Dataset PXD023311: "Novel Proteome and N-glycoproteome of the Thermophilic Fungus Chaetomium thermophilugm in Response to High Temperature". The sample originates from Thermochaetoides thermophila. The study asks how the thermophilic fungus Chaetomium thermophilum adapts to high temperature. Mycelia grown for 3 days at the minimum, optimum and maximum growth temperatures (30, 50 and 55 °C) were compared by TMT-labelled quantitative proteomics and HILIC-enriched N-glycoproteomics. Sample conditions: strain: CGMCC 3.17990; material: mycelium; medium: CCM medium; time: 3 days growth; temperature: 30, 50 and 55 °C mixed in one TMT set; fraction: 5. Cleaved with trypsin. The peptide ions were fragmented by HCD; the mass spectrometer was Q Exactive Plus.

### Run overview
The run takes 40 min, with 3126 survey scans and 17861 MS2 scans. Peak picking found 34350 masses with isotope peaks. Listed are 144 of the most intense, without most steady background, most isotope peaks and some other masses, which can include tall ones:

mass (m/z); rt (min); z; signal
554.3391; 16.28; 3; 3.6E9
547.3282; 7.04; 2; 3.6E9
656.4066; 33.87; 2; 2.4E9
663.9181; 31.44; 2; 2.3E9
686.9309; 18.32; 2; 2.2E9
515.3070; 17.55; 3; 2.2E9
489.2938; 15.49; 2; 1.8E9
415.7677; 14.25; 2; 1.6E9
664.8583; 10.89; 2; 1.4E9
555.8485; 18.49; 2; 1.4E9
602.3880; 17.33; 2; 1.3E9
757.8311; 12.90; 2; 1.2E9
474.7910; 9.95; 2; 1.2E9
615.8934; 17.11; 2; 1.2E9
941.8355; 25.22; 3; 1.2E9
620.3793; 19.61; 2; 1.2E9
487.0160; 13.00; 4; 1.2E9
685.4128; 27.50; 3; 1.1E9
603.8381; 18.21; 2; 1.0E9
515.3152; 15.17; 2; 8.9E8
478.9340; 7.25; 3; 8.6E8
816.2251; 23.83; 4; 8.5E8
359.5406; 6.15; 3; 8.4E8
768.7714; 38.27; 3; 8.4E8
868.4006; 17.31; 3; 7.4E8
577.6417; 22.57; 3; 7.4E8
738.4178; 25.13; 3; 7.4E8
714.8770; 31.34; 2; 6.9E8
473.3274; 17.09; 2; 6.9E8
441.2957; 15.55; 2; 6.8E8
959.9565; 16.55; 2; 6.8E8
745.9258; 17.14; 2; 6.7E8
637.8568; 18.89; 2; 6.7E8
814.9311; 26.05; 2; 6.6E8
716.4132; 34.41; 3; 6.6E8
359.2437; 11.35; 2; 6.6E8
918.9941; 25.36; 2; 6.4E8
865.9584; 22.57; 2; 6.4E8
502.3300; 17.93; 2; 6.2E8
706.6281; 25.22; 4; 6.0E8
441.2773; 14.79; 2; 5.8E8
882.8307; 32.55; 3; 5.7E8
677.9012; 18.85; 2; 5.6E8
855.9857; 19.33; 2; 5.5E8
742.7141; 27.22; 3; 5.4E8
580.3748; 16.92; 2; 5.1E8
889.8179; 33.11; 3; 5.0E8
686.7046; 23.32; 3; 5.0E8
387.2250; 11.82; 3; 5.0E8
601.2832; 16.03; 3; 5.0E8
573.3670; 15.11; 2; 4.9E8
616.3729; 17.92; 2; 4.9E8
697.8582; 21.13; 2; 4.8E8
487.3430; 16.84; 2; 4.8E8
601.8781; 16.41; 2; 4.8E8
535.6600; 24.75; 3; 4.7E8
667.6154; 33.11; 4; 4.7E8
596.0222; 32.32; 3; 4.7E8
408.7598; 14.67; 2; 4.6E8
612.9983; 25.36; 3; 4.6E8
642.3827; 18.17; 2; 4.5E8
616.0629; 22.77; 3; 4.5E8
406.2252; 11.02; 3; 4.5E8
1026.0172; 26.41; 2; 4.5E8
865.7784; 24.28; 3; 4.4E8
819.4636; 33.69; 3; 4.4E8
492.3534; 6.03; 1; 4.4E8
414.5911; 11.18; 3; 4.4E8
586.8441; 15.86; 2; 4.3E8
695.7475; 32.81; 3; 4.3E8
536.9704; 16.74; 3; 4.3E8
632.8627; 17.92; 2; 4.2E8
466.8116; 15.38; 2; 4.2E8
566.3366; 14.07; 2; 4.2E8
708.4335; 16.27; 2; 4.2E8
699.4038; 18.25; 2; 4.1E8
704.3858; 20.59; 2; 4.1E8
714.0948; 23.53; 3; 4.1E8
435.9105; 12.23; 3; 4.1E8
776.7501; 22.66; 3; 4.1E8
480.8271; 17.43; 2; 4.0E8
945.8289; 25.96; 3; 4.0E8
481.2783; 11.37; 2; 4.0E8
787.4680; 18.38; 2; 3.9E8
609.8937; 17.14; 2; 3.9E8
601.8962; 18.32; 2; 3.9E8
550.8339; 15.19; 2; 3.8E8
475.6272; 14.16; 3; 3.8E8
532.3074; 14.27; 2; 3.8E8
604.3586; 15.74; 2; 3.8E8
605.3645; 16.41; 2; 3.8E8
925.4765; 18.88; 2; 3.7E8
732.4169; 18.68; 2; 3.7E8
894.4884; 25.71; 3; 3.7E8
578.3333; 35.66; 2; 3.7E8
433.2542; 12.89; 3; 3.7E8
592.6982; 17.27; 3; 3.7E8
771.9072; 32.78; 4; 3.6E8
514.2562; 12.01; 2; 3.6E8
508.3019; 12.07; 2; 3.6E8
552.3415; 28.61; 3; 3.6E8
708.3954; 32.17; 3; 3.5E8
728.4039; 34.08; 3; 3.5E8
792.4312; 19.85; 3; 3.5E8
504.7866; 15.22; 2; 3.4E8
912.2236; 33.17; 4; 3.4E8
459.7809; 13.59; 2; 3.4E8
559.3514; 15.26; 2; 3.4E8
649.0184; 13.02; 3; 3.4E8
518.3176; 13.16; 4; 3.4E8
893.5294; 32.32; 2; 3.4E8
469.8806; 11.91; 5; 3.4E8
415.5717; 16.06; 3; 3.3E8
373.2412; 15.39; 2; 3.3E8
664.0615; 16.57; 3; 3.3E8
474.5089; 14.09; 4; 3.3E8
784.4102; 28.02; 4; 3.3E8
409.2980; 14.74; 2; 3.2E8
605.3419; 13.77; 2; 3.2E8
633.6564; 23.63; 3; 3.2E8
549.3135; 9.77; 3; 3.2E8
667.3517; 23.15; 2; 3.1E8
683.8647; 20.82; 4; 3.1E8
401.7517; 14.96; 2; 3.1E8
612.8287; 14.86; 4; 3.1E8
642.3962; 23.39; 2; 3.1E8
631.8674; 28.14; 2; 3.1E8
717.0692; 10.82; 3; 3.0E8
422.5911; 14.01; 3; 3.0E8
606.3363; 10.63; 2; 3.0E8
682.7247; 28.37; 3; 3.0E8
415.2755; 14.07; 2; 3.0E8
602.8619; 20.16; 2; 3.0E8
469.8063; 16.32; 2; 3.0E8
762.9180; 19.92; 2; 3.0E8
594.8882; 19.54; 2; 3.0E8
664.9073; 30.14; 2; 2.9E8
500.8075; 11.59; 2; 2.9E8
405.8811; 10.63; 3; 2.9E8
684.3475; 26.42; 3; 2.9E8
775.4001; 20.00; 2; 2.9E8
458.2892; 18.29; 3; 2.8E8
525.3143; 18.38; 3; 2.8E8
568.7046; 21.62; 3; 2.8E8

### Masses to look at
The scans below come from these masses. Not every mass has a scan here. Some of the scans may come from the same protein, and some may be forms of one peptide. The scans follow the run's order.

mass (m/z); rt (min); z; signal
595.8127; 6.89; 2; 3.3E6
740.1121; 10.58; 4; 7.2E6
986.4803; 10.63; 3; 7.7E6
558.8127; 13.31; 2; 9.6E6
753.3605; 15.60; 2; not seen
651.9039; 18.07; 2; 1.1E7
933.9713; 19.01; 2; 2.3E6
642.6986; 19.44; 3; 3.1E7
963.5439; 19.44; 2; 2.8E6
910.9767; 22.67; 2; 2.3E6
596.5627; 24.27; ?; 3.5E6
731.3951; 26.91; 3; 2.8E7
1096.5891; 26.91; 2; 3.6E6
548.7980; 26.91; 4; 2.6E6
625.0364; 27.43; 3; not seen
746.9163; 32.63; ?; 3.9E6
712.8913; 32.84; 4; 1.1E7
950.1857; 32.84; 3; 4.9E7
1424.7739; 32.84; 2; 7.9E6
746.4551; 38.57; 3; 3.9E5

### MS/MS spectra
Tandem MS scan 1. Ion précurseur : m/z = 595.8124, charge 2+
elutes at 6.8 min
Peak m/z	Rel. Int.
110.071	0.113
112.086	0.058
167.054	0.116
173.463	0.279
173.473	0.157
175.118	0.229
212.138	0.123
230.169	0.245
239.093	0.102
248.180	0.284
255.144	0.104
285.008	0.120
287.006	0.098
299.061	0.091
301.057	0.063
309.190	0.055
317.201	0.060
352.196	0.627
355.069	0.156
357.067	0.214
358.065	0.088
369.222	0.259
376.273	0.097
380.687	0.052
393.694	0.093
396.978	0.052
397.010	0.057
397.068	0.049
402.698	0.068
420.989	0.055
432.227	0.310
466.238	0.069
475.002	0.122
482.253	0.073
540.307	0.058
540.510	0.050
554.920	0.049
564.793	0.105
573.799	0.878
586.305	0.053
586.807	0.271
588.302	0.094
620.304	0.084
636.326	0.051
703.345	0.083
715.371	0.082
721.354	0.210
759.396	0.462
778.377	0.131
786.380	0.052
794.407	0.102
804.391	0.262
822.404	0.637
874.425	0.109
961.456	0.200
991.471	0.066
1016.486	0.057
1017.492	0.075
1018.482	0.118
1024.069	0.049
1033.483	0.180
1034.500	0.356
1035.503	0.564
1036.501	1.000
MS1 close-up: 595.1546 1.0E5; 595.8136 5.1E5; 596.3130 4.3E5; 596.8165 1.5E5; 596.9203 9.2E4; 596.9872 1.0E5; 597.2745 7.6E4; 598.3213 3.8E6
Peaks accounted for:
175.118,y1 +R
369.222,y3 +PP
759.396,y7
874.425,y8 +D
317.201,b1 +[TMT6plex]-S
432.227,b2 +D
620.304,b4 +ST
721.354,b5 +T
822.404,b6 +T
255.144,y2-NH3
352.196,y3-NH3
703.345,b5-H2O
804.391,b6-H2O
794.407,a6
586.807,parent-H2O++
112.086,Imm-R-NH3
230.169,whole tag
Peptide call: [TMT6plex]-SDSTTTPPR [confident]
From: MICOS complex subunit MIC10 (CTHT_0022940, G0S4I4, Chaetomium thermophilum)

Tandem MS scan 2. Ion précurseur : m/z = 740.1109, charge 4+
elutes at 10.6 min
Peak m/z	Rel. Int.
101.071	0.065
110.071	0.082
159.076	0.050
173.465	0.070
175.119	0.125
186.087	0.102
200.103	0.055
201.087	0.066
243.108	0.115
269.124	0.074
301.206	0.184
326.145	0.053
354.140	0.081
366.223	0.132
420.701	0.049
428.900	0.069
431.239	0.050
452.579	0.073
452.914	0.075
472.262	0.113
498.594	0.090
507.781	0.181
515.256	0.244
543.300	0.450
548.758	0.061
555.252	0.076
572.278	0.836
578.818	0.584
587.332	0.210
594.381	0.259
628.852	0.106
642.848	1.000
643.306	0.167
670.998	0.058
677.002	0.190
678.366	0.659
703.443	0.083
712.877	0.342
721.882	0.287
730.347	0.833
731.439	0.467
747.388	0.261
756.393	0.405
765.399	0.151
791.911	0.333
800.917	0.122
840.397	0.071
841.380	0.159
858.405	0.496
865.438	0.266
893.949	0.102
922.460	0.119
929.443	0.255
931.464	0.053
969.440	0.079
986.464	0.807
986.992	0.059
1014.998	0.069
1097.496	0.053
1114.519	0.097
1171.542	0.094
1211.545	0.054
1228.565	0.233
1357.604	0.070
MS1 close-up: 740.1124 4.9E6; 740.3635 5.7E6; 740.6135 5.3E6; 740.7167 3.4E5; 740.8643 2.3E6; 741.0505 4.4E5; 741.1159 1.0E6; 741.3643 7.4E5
Peaks accounted for:
175.119,y1 +R
515.256,y4 +PNE
572.278,y5 +G
730.347,y7 +SA
858.405,y8 +Q
929.443,y9 +A
986.464,y10 +G
1114.519,y11 +Q
1171.542,y12 +G
1228.565,y13 +G
1357.604,y14 +E
301.206,b1 +[TMT6plex]-A
594.381,b4 +PPV
731.439,b5 +H
366.223,b5++
472.262,b7++ +PD
507.781,b8++ +A
543.300,b9++ +A
578.818,b10++ +A
642.848,b11++ +Q
678.366,b12++ +A
721.882,b13++ +S
765.399,b14++ +S
800.917,b15++ +A
865.438,b16++ +E
893.949,b17++ +G
922.460,b18++ +G
1014.998,b20++ +QG
555.252,y5-NH3
840.397,y8-H2O
841.380,y8-NH3
420.701,y8-H2O++
969.440,y10-NH3
1097.496,y11-NH3
548.758,y11-H2O++
1211.545,y13-NH3
712.877,b13-H2O++
756.393,b14-H2O++
791.911,b15-H2O++
703.443,a5
159.076,int(AS)
186.087,int(GQ)
200.103,int(AQ)
201.087,int(AE)
243.108,int(GGQ)
269.124,int(GPN)
431.239,int(PPVH)
101.071,Imm-Q
110.071,Imm-H
Peptide call: [TMT6plex]-APPVHPDAAAQASSAEGGQGAQSAGPNER [confident]
From: Uncharacterized protein (CTHT_0006400, G0RYE4, Chaetomium thermophilum)

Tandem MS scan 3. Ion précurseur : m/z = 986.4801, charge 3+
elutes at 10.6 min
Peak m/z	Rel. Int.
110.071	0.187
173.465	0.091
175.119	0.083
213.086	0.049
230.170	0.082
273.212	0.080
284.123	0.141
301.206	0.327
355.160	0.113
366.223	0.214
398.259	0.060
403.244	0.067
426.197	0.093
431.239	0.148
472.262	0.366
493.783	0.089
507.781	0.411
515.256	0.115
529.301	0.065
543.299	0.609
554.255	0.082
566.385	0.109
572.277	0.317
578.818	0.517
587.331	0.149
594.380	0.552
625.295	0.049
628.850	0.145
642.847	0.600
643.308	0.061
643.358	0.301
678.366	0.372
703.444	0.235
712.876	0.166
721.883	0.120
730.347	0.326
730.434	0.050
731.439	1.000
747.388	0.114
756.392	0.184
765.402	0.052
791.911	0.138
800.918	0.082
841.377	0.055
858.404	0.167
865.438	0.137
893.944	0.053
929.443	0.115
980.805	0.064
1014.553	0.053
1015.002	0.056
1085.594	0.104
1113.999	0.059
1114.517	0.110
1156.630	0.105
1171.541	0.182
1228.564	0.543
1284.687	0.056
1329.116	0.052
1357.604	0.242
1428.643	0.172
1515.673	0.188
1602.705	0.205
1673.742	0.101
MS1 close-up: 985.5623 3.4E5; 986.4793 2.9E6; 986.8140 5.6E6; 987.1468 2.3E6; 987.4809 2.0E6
The same neutral mass as scan 2, at another charge and at about the same time. The peaks in common include scan 2's y5, y7, y8, y9, y11, y12, y13 and y14.
Peaks accounted for:
175.119,y1 +R
515.256,y4 +PNE
572.277,y5 +G
730.347,y7 +SA
858.404,y8 +Q
929.443,y9 +A
1114.517,y11 +QG
1171.541,y12 +G
1228.564,y13 +G
1357.604,y14 +E
1428.643,y15 +A
1515.673,y16 +S
1602.705,y17 +S
1673.742,y18 +A
1113.999,y24++
1329.116,y28++
301.206,b1 +[TMT6plex]-A
398.259,b2 +P
594.380,b4 +PV
731.439,b5 +H
366.223,b5++
472.262,b7++ +PD
1014.553,b8 +A
507.781,b8++
1085.594,b9 +A
543.299,b9++
1156.630,b10 +A
578.818,b10++
1284.687,b11 +Q
642.847,b11++
678.366,b12++ +A
721.883,b13++ +S
765.402,b14++ +S
800.918,b15++ +A
865.438,b16++ +E
893.944,b17++ +G
1015.002,b20++ +GQG
841.377,y8-NH3
712.876,b13-H2O++
756.392,b14-H2O++
791.911,b15-H2O++
273.212,a1
566.385,a4
703.444,a5
980.805,parent-NH3+++
213.086,int(PD)
284.123,int(PDA)
355.160,int(PDAA)
426.197,int(PDAAA)
431.239,int(PPVH)
554.255,int(PDAAAQ)
110.071,Imm-H
230.170,whole tag
Peptide call: [TMT6plex]-APPVHPDAAAQASSAEGGQGAQSAGPNER [confident]
From: Uncharacterized protein (CTHT_0006400, G0RYE4, Chaetomium thermophilum)

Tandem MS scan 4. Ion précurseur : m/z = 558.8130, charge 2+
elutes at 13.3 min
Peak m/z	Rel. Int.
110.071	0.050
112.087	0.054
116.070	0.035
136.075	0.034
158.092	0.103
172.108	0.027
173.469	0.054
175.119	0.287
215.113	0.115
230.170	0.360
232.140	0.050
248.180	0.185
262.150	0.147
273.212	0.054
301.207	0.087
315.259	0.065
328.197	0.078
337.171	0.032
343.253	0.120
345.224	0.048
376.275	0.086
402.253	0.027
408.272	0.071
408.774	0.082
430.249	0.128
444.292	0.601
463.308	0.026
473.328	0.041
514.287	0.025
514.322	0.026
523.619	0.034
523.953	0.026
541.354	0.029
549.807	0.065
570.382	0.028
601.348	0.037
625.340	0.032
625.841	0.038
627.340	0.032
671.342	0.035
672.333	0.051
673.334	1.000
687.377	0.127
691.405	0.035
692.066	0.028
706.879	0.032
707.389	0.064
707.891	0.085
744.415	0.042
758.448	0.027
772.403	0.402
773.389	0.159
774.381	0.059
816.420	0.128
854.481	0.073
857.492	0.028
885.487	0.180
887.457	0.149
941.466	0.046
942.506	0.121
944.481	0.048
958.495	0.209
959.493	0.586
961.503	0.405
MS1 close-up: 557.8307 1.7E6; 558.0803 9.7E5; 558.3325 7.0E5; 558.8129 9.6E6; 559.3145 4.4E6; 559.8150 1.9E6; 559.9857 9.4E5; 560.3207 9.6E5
Peaks accounted for:
175.119,y1 +R
232.140,y2 +G
345.224,y3 +L
444.292,y4 +V
687.377,y6 +QD
816.420,y7 +E
301.207,b1 +[TMT6plex]-A
430.249,b2 +E
673.334,b4 +QD
772.403,b5 +V
885.487,b6 +L
942.506,b7 +G
158.092,y1-NH3
215.113,y2-NH3
328.197,y3-NH3
273.212,a1
402.253,a2
857.492,a6
549.807,parent-H2O++
112.087,Imm-R-NH3
230.170,whole tag
Peptide call: [TMT6plex]-AEQDVLGR [confident]
From: Cryptic loci regulator 2 N-terminal domain-containing protein (CTHT_0034380, G0S668, Chaetomium thermophilum)

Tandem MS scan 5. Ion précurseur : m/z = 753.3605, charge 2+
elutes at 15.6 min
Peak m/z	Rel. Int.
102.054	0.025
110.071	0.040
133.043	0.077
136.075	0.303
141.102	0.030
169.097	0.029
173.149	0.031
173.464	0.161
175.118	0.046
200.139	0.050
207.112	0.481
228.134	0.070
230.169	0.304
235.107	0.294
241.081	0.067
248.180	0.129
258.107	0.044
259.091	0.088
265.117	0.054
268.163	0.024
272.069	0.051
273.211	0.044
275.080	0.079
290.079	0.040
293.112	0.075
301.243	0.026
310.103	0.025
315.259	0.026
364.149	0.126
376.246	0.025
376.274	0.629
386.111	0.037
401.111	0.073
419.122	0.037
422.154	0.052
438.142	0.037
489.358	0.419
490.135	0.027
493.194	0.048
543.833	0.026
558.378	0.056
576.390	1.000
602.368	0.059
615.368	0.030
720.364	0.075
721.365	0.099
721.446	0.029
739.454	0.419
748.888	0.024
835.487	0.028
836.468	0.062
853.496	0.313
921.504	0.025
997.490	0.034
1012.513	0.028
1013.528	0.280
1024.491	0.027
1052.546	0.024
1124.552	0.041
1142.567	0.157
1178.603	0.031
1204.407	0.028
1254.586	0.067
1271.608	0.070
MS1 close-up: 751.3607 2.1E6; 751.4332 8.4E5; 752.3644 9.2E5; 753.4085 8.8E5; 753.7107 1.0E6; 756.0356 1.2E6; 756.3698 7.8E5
Peaks accounted for:
376.274,y1 +K[TMT6plex]
489.358,y2 +L
576.390,y3 +S
739.454,y4 +Y
853.496,y5 +N
1013.528,y6 +C[Carbamidomethyl]
1142.567,y7 +E
1271.608,y8 +E
235.107,b2 +AY
364.149,b3 +E
493.194,b4 +E
558.378,y3-H2O
721.446,y4-H2O
835.487,y5-H2O
836.468,y5-NH3
1124.552,y7-H2O
1254.586,y8-NH3
207.112,a2
241.081,int(EE-H2O)
259.091,int(EE)
265.117,int(YE-CO)
272.069,int(EC[Carbamidomethyl]-H2O)
275.080,int(C[Carbamidomethyl]N)
290.079,int(EC[Carbamidomethyl])
293.112,int(YE)
401.111,int(EEC[Carbamidomethyl]-H2O)
419.122,int(EEC[Carbamidomethyl])
422.154,int(YEE)
438.142,int(C[Carbamidomethyl]NY)
102.054,Imm-E
133.043,Imm-C(cam)
136.075,Imm-Y
230.169,whole tag
Peptide call: AYEEC[Carbamidomethyl]NYSLK[TMT6plex] [confident]
From: MICOS complex subunit MIC10 (CTHT_0022940, G0S4I4, Chaetomium thermophilum)

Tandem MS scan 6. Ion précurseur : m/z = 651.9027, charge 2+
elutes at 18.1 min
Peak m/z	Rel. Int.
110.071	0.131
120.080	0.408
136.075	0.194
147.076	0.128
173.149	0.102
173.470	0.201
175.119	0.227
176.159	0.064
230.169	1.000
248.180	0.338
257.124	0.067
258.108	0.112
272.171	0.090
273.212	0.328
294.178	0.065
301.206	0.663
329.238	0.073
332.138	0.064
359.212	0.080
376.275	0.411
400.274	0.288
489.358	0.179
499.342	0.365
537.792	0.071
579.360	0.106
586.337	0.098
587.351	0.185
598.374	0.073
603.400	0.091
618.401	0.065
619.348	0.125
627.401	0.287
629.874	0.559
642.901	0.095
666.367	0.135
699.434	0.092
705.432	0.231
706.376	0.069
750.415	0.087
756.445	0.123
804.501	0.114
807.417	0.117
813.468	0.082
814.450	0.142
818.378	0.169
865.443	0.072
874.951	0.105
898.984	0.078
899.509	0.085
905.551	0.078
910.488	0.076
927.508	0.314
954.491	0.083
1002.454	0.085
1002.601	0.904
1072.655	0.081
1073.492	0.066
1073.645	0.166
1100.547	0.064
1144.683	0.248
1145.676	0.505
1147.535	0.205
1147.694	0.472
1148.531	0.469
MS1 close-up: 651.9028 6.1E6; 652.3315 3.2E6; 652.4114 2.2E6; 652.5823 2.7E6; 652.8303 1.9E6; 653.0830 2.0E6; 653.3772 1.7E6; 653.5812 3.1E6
Peaks accounted for:
376.275,y1 +K[TMT6plex]
489.358,y2 +L
618.401,y3 +E
705.432,y4 +S
804.501,y5 +V
905.551,y6 +T
1002.601,y7 +P
301.206,b1 +[TMT6plex]-A
598.374,b4 +PTV
814.450,b6 +SE
273.212,a1
642.901,parent-H2O++
230.169,whole tag
Peptide call: [TMT6plex]-APTVSELK[TMT6plex] [confident]
From: Uncharacterized protein (CTHT_0046390, G0S9M1, Chaetomium thermophilum)

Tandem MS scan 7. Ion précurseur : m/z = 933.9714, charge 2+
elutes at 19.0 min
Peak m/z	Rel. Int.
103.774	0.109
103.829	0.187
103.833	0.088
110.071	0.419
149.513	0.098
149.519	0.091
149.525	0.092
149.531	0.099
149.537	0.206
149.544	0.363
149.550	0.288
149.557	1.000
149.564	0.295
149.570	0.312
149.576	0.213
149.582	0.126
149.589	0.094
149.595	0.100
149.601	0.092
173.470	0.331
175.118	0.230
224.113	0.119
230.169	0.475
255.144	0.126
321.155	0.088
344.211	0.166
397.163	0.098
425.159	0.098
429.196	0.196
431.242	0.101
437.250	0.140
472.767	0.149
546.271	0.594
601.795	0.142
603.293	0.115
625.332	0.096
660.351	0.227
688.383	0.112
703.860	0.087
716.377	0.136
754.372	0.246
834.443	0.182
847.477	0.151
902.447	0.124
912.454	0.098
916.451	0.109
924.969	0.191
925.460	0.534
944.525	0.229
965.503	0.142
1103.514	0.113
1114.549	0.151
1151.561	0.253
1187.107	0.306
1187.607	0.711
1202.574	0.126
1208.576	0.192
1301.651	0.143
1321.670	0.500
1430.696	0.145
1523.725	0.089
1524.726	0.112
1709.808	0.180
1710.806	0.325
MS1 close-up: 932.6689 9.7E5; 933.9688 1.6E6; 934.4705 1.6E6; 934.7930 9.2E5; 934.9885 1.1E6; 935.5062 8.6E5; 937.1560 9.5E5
Peaks accounted for:
175.118,y1 +R
437.250,y3 +VY
965.503,y8
1151.561,y10 +GE
1321.670,y12 +GI
1523.725,y14 +SD
344.211,b1 +[TMT6plex]-N
431.242,b2 +S
546.271,b3 +D
603.293,b4 +G
716.377,b5 +I
902.447,b7 +GE
1103.514,b9 +SN
1202.574,b10 +V
1301.651,b11 +V
1430.696,b12 +E
321.155,y2-NH3
688.383,a5
924.969,parent-H2O++
925.460,parent-NH3++
230.169,whole tag
1524.726,y14 13C
Peptide call: [TMT6plex]-NSDGIGESNVVEVYR [confident]
From: LAA1-like C-terminal TPR repeats domain-containing protein (CTHT_0027080, G0S6W2, Chaetomium thermophilum)

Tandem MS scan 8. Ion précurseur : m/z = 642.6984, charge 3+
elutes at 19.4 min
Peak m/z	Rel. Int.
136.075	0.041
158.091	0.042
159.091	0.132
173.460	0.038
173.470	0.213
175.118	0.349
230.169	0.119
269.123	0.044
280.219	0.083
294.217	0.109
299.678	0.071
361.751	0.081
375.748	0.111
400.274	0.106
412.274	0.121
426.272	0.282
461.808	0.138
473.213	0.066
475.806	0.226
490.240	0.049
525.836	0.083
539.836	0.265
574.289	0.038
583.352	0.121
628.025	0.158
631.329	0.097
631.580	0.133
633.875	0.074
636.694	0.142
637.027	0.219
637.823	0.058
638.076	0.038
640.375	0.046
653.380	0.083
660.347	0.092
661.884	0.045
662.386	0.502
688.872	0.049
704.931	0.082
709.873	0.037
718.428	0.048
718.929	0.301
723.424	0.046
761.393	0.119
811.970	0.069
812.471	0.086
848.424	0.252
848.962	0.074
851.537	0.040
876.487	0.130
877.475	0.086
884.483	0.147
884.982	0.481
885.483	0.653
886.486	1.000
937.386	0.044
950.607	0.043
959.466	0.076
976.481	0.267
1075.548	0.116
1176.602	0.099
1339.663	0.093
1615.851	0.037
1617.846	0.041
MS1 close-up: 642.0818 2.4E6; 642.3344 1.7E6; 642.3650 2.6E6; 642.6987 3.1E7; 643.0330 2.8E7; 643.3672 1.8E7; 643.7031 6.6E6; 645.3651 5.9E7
Peaks accounted for:
175.118,y1 +R
490.240,y3 +WE
660.347,y5 +GI
761.393,y6 +T
848.424,y7 +S
976.481,y8 +Q
1075.548,y9 +V
1176.602,y10 +T
1339.663,y11 +Y
294.217,b1++ +[TMT6plex]-K[TMT6plex]
375.748,b2++ +Y
851.537,b3 +T
426.272,b3++
950.607,b4 +V
475.806,b4++
539.836,b5++ +Q
583.352,b6++ +S
633.875,b7++ +T
662.386,b8++ +G
718.929,b9++ +I
811.970,b10++ +W
876.487,b11++ +E
158.091,y1-NH3
473.213,y3-NH3
653.380,b8-H2O++
636.694,parent-H2O+++
637.027,parent-NH3+++
136.075,Imm-Y
159.091,Imm-W
230.169,whole tag
812.471,b10++ 13C
Peptide call: [TMT6plex]-K[TMT6plex]YTVQSTGIWER [confident]
From: NADH-ubiquinone oxidoreductase-like protein (CTHT_0063510, G0SEF0, Chaetomium thermophilum)

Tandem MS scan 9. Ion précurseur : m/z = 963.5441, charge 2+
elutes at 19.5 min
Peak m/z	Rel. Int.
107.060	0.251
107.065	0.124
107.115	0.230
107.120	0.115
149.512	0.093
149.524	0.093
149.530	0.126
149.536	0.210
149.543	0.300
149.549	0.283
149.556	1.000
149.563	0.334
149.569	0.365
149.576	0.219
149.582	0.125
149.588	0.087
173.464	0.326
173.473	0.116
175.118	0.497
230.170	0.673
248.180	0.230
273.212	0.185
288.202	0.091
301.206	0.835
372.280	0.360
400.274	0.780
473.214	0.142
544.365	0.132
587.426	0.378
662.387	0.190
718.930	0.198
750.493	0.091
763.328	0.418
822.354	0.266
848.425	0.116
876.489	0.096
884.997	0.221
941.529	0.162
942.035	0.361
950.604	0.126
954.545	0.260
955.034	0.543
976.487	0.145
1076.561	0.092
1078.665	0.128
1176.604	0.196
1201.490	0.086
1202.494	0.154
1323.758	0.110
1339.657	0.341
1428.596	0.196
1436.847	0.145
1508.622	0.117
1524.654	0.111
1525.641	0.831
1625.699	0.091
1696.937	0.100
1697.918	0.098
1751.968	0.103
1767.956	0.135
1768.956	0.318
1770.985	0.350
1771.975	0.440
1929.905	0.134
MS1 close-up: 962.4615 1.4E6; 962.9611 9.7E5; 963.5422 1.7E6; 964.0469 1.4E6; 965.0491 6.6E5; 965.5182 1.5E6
Same neutral mass as scan 8, in a different charge state and at about the same time. Recurring here: that scan's b8++, b9++, b11++, y1, y7, y8, y10 and y11.
Peaks accounted for:
175.118,y1 +R
848.425,y7
976.487,y8 +Q
1176.604,y10 +TV
1339.657,y11 +Y
587.426,b1 +[TMT6plex]-K[TMT6plex]
750.493,b2 +Y
950.604,b4 +TV
1078.665,b5 +Q
1323.758,b8 +STG
662.387,b8++
1436.847,b9 +I
718.930,b9++
1751.968,b11 +WE
876.489,b11++
473.214,y3-NH3
954.545,parent-H2O++
955.034,parent-NH3++
230.170,whole tag
Peptide call: [TMT6plex]-K[TMT6plex]YTVQSTGIWER [confident]
From: NADH-ubiquinone oxidoreductase-like protein (CTHT_0063510, G0SEF0, Chaetomium thermophilum)

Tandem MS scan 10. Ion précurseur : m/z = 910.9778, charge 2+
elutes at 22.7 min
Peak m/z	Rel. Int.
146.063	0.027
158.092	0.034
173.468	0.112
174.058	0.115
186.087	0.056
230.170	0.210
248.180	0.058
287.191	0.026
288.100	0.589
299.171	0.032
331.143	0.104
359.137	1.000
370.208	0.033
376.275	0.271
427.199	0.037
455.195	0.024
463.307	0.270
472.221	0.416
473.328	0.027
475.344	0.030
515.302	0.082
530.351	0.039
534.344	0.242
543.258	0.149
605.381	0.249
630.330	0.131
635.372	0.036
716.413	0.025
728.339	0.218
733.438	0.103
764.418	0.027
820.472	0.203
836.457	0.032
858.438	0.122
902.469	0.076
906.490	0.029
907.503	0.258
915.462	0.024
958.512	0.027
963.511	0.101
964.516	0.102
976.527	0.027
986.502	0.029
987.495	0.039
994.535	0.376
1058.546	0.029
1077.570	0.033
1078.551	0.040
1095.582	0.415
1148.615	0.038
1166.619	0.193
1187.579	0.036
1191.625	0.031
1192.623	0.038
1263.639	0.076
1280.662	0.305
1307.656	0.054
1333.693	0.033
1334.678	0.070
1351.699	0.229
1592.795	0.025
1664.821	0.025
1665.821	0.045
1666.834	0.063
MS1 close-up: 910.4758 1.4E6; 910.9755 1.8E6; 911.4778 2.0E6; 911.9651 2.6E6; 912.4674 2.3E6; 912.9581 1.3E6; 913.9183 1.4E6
Peaks accounted for:
1078.551,y9
515.302,b3 +[TMT6plex]-IGD
986.502,b7
158.092,y1-NH3
902.469,parent-NH3++
230.170,whole tag
Peptide call: [TMT6plex]-IGDVEGWLTDMLSR [possible]
From: Monooxygenase-like protein (CTHT_0026860, G0S6U0, Chaetomium thermophilum), if the peptide is right

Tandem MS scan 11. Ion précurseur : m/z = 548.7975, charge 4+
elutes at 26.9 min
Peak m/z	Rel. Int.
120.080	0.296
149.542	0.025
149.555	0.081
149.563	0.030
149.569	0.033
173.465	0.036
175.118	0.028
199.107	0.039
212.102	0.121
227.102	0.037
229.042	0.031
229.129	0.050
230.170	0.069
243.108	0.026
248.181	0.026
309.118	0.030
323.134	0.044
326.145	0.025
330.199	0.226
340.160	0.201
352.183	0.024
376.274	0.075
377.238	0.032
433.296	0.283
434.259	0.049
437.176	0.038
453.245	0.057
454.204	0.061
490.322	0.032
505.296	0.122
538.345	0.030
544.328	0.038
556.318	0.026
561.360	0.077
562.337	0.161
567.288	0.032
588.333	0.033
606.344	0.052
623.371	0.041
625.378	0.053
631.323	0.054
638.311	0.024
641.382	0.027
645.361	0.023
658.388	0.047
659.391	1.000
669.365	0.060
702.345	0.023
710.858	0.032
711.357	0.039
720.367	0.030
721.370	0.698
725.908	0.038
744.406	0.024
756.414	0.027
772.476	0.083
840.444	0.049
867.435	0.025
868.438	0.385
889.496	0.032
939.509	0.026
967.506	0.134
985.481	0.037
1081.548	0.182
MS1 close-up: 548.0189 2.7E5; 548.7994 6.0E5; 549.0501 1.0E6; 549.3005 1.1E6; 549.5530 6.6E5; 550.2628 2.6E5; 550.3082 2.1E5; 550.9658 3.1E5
Peaks accounted for:
376.274,y1 +K[TMT6plex]
433.296,y2 +G
562.337,y3 +E
659.391,y4 +P
330.199,y4++
772.476,y5 +L
556.318,y8++ +PNQ
377.238,b1 +[TMT6plex]-F
434.259,b2 +G
505.296,b3 +A
606.344,b4 +T
721.370,b5 +D
868.438,b6 +F
967.506,b7 +V
1081.548,b8 +N
544.328,y3-H2O
641.382,y4-H2O
588.333,b4-H2O
840.444,a6
939.509,a7
199.107,int(PE-CO)
212.102,int(NP)
227.102,int(PE)
243.108,int(NQ)
326.145,int(NPN)
340.160,int(PNQ)
453.245,int(PNQL)
454.204,int(NPNQ)
120.080,Imm-F
230.170,whole tag
Peptide call: [TMT6plex]-FGATDFVNPNQLPEGK[TMT6plex] [confident]
From: S-(hydroxymethyl)glutathione dehydrogenase (CTHT_0052630, G0SDQ6, Chaetomium thermophilum)

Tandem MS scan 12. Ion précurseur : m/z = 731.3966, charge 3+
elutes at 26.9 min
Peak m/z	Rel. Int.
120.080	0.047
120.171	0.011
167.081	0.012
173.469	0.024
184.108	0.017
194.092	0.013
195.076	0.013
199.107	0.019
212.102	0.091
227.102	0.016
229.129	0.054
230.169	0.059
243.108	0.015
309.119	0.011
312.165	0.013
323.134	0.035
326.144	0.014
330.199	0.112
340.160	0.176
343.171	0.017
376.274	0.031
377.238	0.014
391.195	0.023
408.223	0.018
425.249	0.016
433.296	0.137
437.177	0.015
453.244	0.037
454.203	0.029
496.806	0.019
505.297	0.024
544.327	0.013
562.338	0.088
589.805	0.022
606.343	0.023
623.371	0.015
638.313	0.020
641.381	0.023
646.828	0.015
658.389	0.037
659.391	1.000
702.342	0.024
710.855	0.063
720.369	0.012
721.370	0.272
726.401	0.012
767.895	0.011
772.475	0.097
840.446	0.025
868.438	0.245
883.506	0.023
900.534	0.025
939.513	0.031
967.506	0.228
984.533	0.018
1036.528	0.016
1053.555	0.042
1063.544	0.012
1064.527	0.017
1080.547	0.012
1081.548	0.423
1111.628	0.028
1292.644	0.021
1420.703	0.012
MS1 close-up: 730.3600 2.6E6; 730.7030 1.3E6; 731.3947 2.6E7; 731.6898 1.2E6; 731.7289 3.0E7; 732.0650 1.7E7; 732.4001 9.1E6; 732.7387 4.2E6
Same neutral mass as scan 11, in a different charge state and at about the same time. Recurring here: that scan's b7, b8, y1, y2, y3, y4, y4++ and y5.
Peaks accounted for:
376.274,y1 +K[TMT6plex]
433.296,y2 +G
562.338,y3 +E
659.391,y4 +P
330.199,y4++
772.475,y5 +L
900.534,y6 +Q
1111.628,y8 +PN
377.238,b1 +[TMT6plex]-F
505.297,b3 +GA
606.343,b4 +T
721.370,b5 +D
868.438,b6 +F
967.506,b7 +V
1081.548,b8 +N
1292.644,b10 +PN
1420.703,b11 +Q
544.327,y3-H2O
641.381,y4-H2O
883.506,y6-NH3
1063.544,b8-H2O
1064.527,b8-NH3
840.446,a6
939.513,a7
1053.555,a8
184.108,int(NP-CO)
199.107,int(PE-CO)
212.102,int(NP)
227.102,int(PE)
243.108,int(NQ)
326.144,int(NPN)
340.160,int(PNQ)
453.244,int(PNQL)
454.203,int(NPNQ)
120.080,Imm-F
230.169,whole tag
Peptide call: [TMT6plex]-FGATDFVNPNQLPEGK[TMT6plex] [confident]
From: S-(hydroxymethyl)glutathione dehydrogenase (CTHT_0052630, G0SDQ6, Chaetomium thermophilum)

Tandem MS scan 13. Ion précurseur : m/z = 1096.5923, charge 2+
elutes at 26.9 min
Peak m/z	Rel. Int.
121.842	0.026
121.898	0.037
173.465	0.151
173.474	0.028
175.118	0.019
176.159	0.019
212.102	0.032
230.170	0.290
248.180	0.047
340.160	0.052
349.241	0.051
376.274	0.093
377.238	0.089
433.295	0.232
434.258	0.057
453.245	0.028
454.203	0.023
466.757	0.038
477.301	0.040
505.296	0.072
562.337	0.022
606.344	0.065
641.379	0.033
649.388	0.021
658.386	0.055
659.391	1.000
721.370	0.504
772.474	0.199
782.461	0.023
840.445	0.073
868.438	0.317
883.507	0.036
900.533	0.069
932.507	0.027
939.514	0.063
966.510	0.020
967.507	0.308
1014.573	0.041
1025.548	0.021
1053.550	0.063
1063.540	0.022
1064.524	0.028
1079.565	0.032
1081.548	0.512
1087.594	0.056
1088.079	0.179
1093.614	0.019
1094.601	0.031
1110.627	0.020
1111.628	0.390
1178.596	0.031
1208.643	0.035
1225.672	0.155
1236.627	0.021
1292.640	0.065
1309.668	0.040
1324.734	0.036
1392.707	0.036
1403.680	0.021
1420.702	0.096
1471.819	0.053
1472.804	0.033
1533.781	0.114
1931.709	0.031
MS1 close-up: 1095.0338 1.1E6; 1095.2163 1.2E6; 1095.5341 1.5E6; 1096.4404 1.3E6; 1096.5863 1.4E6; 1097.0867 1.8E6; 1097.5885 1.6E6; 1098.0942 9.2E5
Same neutral mass as scan 12, in a different charge state and at about the same time. The peaks in common include that scan's b11, y1, y2, y3, y4, y5, y6 and y8.
Peaks accounted for:
376.274,y1 +K[TMT6plex]
433.295,y2 +G
562.337,y3 +E
659.391,y4 +P
772.474,y5 +L
900.533,y6 +Q
1014.573,y7 +N
1111.628,y8 +P
1225.672,y9 +N
1324.734,y10 +V
1471.819,y11 +F
377.238,b1 +[TMT6plex]-F
434.258,b2 +G
505.296,b3 +A
606.344,b4 +T
721.370,b5 +D
868.438,b6 +F
967.507,b7 +V
1081.548,b8 +N
1178.596,b9 +P
1292.640,b10 +N
1420.702,b11 +Q
1533.781,b12 +L
641.379,y4-H2O
883.507,y6-NH3
1093.614,y8-H2O
1094.601,y8-NH3
1208.643,y9-NH3
1063.540,b8-H2O
1064.524,b8-NH3
1403.680,b11-NH3
349.241,a1
477.301,a3
840.445,a6
939.514,a7
1053.550,a8
1392.707,a11
1088.079,parent-NH3++
212.102,int(NP)
340.160,int(PNQ)
453.245,int(PNQL)
454.203,int(NPNQ)
230.170,whole tag
Peptide call: [TMT6plex]-FGATDFVNPNQLPEGK[TMT6plex] [confident]
From: S-(hydroxymethyl)glutathione dehydrogenase (CTHT_0052630, G0SDQ6, Chaetomium thermophilum)

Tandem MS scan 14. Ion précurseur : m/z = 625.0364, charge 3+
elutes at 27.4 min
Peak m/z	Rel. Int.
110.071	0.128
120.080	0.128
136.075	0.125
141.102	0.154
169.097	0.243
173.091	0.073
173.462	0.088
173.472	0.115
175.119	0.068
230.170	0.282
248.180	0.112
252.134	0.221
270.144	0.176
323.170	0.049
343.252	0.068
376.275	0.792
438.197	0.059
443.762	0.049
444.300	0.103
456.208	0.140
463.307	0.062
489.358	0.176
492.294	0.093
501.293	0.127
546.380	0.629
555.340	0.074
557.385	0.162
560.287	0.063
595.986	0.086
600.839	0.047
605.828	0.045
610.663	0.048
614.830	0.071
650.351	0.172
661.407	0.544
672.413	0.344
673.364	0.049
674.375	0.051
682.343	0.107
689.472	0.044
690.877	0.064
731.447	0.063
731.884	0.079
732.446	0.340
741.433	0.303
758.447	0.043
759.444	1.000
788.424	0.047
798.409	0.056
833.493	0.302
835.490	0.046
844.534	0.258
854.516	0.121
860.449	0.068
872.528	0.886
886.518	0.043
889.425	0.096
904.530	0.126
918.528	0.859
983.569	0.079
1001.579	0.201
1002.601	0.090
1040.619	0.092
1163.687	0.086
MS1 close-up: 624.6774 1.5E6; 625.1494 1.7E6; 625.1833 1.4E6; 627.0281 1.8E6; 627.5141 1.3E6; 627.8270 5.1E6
Peaks accounted for:
376.275,y1 +K[TMT6plex]
489.358,y2 +L
546.380,y3 +G
661.407,y4 +D
732.446,y5 +A
833.493,y6 +T
904.530,y7 +A
1001.579,y8 +P
501.293,y8++
343.252,b1 +[TMT6plex]-L
444.300,b2 +T
557.385,b3 +L
672.413,b4 +N[Deamidated]
759.444,b5 +S
872.528,b6 +I
1040.619,b8 +PA
886.518,y7-H2O
443.762,y7-H2O++
983.569,y8-H2O
492.294,y8-H2O++
650.351,y11-NH3++
741.433,b5-H2O
854.516,b6-H2O
731.447,a5
844.534,a6
141.102,int(PA-CO)
169.097,int(PA)
173.091,int(AT)
252.134,int(PAT-H2O)
270.144,int(PAT)
456.208,int(PATAD)
230.170,whole tag
Peptide call: [TMT6plex]-LTLN[Deamidated]SIPATADGLK[TMT6plex] [confident]
From: Putative ER to golgi transport protein (CTHT_0017030, G0S2F3, Chaetomium thermophilum)

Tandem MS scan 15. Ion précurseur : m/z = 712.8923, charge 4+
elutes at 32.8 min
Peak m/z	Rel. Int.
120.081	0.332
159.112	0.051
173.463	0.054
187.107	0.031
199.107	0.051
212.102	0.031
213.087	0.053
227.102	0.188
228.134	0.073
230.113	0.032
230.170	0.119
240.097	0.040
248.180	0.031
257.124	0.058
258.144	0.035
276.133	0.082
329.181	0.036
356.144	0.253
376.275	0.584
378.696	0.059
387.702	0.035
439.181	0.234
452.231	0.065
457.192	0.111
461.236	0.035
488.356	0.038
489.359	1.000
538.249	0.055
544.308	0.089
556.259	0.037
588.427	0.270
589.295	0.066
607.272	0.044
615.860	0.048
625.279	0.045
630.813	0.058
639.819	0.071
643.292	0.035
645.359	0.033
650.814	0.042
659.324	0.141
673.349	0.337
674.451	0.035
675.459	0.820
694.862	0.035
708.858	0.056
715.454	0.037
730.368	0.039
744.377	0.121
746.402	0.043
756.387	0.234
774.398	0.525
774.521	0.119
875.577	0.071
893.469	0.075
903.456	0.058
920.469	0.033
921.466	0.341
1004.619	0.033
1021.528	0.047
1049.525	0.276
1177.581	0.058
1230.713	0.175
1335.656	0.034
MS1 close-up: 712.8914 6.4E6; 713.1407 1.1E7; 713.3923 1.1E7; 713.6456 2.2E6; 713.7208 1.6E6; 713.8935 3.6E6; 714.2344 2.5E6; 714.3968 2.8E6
Peaks accounted for:
376.275,y1 +K[TMT6plex]
489.359,y2 +L
588.427,y3 +V
675.459,y4 +S
774.521,y5 +V
875.577,y6 +T
1004.619,y7 +E
1230.713,y9 +PE
615.860,y9++
544.308,b3 +[TMT6plex]-AGW
673.349,b4 +E
774.398,b5 +T
921.466,b6 +F
1049.525,b7 +Q
1177.581,b8 +Q
1335.656,b10 +TG
756.387,b5-H2O
903.456,b6-H2O
645.359,a4
746.402,a5
893.469,a6
1021.528,a7
159.112,int(VS-CO)
187.107,int(VS)
199.107,int(PE-CO)
212.102,int(QT-H2O)
227.102,int(PE)
228.134,int(GVA)
230.113,int(QT)
257.124,int(QQ)
258.144,int(TGV)
276.133,int(FQ)
329.181,int(TGVA)
356.144,int(PEE)
457.192,int(PEET)
556.259,int(PEETV)
643.292,int(PEETVS)
120.081,Imm-F
230.170,whole tag
Peptide call: [TMT6plex]-AGWETFQQTGVALPEETVSVLK[TMT6plex] [confident]
From: homoisocitrate dehydrogenase (CTHT_0055150, G0SBX6, Chaetomium thermophilum)

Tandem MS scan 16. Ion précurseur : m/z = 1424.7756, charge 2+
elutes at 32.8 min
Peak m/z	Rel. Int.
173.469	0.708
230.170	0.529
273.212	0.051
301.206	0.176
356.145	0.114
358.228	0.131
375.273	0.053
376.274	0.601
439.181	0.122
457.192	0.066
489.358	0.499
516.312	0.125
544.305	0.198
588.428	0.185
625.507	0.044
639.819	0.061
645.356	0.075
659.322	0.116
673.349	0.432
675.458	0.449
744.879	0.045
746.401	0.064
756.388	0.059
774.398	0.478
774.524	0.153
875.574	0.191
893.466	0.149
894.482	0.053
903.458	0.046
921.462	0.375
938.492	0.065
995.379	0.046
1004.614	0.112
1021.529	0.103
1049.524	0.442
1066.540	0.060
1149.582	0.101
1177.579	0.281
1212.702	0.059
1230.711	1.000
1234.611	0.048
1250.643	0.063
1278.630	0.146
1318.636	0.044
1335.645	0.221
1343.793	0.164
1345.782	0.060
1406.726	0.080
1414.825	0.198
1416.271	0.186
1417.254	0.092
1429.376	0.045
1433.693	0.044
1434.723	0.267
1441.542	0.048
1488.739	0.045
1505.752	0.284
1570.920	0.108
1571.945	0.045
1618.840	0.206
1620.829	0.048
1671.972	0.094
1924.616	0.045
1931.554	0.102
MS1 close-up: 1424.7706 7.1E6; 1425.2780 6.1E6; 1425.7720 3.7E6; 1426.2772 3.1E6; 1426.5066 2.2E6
Same neutral mass as scan 15, at another charge and at about the same time. Shared peaks include that scan's y1, y2, y3, y4, y5, y6, y7 and y9.
Peaks accounted for:
376.274,y1 +K[TMT6plex]
489.358,y2 +L
588.428,y3 +V
675.458,y4 +S
774.524,y5 +V
875.574,y6 +T
1004.614,y7 +E
1230.711,y9 +PE
1343.793,y10 +L
1414.825,y11 +A
1570.920,y13 +GV
1671.972,y14 +T
301.206,b1 +[TMT6plex]-A
358.228,b2 +G
544.305,b3 +W
673.349,b4 +E
774.398,b5 +T
921.462,b6 +F
1049.524,b7 +Q
1177.579,b8 +Q
1278.630,b9 +T
1335.645,b10 +G
1434.723,b11 +V
1505.752,b12 +A
1618.840,b13 +L
1212.702,y9-H2O
756.388,b5-H2O
903.458,b6-H2O
1318.636,b10-NH3
1488.739,b12-NH3
273.212,a1
516.312,a3
645.356,a4
746.401,a5
893.466,a6
1021.529,a7
1149.582,a8
1406.726,a11
1416.271,parent-NH3++
356.145,int(PEE)
457.192,int(PEET)
230.170,whole tag
Peptide call: [TMT6plex]-AGWETFQQTGVALPEETVSVLK[TMT6plex] [confident]
From: homoisocitrate dehydrogenase (CTHT_0055150, G0SBX6, Chaetomium thermophilum)

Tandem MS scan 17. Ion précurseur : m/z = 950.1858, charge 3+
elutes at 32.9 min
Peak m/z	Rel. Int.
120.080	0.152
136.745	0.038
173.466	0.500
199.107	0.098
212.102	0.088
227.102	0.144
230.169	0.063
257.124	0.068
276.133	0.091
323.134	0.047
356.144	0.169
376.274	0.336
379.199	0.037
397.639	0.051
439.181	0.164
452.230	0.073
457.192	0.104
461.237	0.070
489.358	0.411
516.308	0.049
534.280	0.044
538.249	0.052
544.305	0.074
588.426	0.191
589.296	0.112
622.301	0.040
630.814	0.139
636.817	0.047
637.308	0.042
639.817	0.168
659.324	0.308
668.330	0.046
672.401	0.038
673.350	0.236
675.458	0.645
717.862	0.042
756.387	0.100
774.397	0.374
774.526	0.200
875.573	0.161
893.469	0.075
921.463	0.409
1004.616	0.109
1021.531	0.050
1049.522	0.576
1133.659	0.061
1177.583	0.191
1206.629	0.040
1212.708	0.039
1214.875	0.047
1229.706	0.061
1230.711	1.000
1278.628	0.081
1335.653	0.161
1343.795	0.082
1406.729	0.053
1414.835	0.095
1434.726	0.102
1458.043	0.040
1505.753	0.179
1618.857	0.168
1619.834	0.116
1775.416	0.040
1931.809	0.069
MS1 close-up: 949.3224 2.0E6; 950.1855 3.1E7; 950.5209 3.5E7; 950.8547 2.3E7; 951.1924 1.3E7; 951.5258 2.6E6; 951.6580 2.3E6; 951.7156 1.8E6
Same neutral mass as scan 16, in a different charge state and at about the same time. Shared peaks include that scan's y3, y4, y5, y6, y7, y9, y10 and y11.
Peaks accounted for:
376.274,y1 +K[TMT6plex]
489.358,y2 +L
588.426,y3 +V
675.458,y4 +S
774.526,y5 +V
875.573,y6 +T
1004.616,y7 +E
1133.659,y8 +E
1230.711,y9 +P
1343.795,y10 +L
672.401,y10++
1414.835,y11 +A
544.305,b3 +[TMT6plex]-AGW
673.350,b4 +E
774.397,b5 +T
921.463,b6 +F
1049.522,b7 +Q
1177.583,b8 +Q
1278.628,b9 +T
1335.653,b10 +G
1434.726,b11 +V
1505.753,b12 +A
1212.708,y9-H2O
756.387,b5-H2O
516.308,a3
893.469,a6
1021.531,a7
1406.729,a11
199.107,int(PE-CO)
227.102,int(PE)
257.124,int(QQ)
276.133,int(FQ)
356.144,int(PEE)
457.192,int(PEET)
120.080,Imm-F
230.169,whole tag
Peptide call: [TMT6plex]-AGWETFQQTGVALPEETVSVLK[TMT6plex] [confident]
From: homoisocitrate dehydrogenase (CTHT_0055150, G0SBX6, Chaetomium thermophilum)

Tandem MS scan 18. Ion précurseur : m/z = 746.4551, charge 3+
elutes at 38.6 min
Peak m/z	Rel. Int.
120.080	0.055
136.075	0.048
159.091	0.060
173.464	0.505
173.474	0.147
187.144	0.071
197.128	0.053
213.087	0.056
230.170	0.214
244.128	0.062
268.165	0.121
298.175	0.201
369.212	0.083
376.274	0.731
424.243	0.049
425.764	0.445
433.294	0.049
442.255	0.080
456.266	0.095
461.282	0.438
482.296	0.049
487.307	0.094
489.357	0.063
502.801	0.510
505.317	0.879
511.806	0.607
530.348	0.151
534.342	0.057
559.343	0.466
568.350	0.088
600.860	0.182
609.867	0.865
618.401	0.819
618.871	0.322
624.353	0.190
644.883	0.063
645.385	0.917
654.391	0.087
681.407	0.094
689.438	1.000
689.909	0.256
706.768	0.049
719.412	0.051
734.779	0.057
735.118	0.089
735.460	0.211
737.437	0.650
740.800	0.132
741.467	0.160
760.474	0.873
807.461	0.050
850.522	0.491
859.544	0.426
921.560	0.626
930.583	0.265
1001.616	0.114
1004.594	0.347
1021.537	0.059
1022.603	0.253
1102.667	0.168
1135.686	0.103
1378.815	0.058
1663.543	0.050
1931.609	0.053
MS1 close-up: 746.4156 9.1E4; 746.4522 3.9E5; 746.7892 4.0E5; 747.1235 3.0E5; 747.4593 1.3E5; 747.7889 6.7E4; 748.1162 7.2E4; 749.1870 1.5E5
Peaks accounted for:
376.274,y1 +K[TMT6plex]
505.317,y2 +E
618.401,y3 +L
689.438,y4 +A
760.474,y5 +A
859.544,y6 +V
930.583,y7 +A
1001.616,y8 +A
1102.667,y9 +T
456.266,b2 +[TMT6plex]-PE
624.353,b4 +PA
737.437,b5 +L
850.522,b6 +L
921.560,b7 +A
1022.603,b8 +T
1135.686,b9 +L
1378.815,b12 +TAA
487.307,y2-H2O
1004.594,b8-H2O
244.128,int(TAA)
230.170,whole tag
Peptide call: [TMT6plex]-PEPALLATLTAAVAALEK[TMT6plex] [confident]
From: Putative ER to golgi transport protein (CTHT_0017030, G0S2F3, Chaetomium thermophilum)

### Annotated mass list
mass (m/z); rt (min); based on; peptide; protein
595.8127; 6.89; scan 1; [TMT6plex]-SDSTTTPPR; MICOS complex subunit MIC10 (G0S4I4)
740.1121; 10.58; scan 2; [TMT6plex]-APPVHPDAAAQASSAEGGQGAQSAGPNER; Uncharacterized protein (G0RYE4)
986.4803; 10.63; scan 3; [TMT6plex]-APPVHPDAAAQASSAEGGQGAQSAGPNER; Uncharacterized protein (G0RYE4)
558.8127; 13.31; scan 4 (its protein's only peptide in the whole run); [TMT6plex]-AEQDVLGR; Cryptic loci regulator 2 N-terminal domain-containing protein (G0S668) (rests on one peptide)
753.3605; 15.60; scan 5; AYEEC[Carbamidomethyl]NYSLK[TMT6plex]; MICOS complex subunit MIC10 (G0S4I4)
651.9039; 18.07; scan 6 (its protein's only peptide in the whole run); [TMT6plex]-APTVSELK[TMT6plex]; Uncharacterized protein (G0S9M1) (rests on one peptide)
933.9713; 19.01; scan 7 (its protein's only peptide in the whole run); [TMT6plex]-NSDGIGESNVVEVYR; LAA1-like C-terminal TPR repeats domain-containing protein (G0S6W2) (rests on one peptide)
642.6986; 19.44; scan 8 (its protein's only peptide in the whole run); [TMT6plex]-K[TMT6plex]YTVQSTGIWER; NADH-ubiquinone oxidoreductase-like protein (G0SEF0) (rests on one peptide)
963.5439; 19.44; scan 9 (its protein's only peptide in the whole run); [TMT6plex]-K[TMT6plex]YTVQSTGIWER; NADH-ubiquinone oxidoreductase-like protein (G0SEF0) (rests on one peptide)
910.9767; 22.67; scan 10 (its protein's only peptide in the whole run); [TMT6plex]-IGDVEGWLTDMLSR (uncertain); Monooxygenase-like protein (G0S6U0), if the peptide is right (rests on one peptide)
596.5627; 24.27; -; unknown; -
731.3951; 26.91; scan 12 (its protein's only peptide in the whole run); [TMT6plex]-FGATDFVNPNQLPEGK[TMT6plex]; S-(hydroxymethyl)glutathione dehydrogenase (G0SDQ6) (rests on one peptide)
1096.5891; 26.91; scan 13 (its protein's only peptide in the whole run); [TMT6plex]-FGATDFVNPNQLPEGK[TMT6plex]; S-(hydroxymethyl)glutathione dehydrogenase (G0SDQ6) (rests on one peptide)
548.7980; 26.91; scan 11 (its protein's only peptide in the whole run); [TMT6plex]-FGATDFVNPNQLPEGK[TMT6plex]; S-(hydroxymethyl)glutathione dehydrogenase (G0SDQ6) (rests on one peptide)
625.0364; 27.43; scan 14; [TMT6plex]-LTLN[Deamidated]SIPATADGLK[TMT6plex]; Putative ER to golgi transport protein (G0S2F3)
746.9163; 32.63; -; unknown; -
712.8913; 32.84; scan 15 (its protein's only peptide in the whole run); [TMT6plex]-AGWETFQQTGVALPEETVSVLK[TMT6plex]; homoisocitrate dehydrogenase (G0SBX6) (rests on one peptide)
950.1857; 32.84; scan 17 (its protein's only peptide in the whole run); [TMT6plex]-AGWETFQQTGVALPEETVSVLK[TMT6plex]; homoisocitrate dehydrogenase (G0SBX6) (rests on one peptide)
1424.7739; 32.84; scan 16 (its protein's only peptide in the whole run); [TMT6plex]-AGWETFQQTGVALPEETVSVLK[TMT6plex]; homoisocitrate dehydrogenase (G0SBX6) (rests on one peptide)
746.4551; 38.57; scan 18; [TMT6plex]-PEPALLATLTAAVAALEK[TMT6plex]; Putative ER to golgi transport protein (G0S2F3)

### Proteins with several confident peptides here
- Scans 1 and 5: 2 peptides of MICOS complex subunit MIC10 (CTHT_0022940, G0S4I4, Chaetomium thermophilum). These scans cover residues 2-10 and 69-78 of its 93 residues.
- Scans 14 and 18: 2 peptides of Putative ER to golgi transport protein (CTHT_0017030, G0S2F3, Chaetomium thermophilum). These scans cover residues 223-236 and 471-488 of its 992 residues.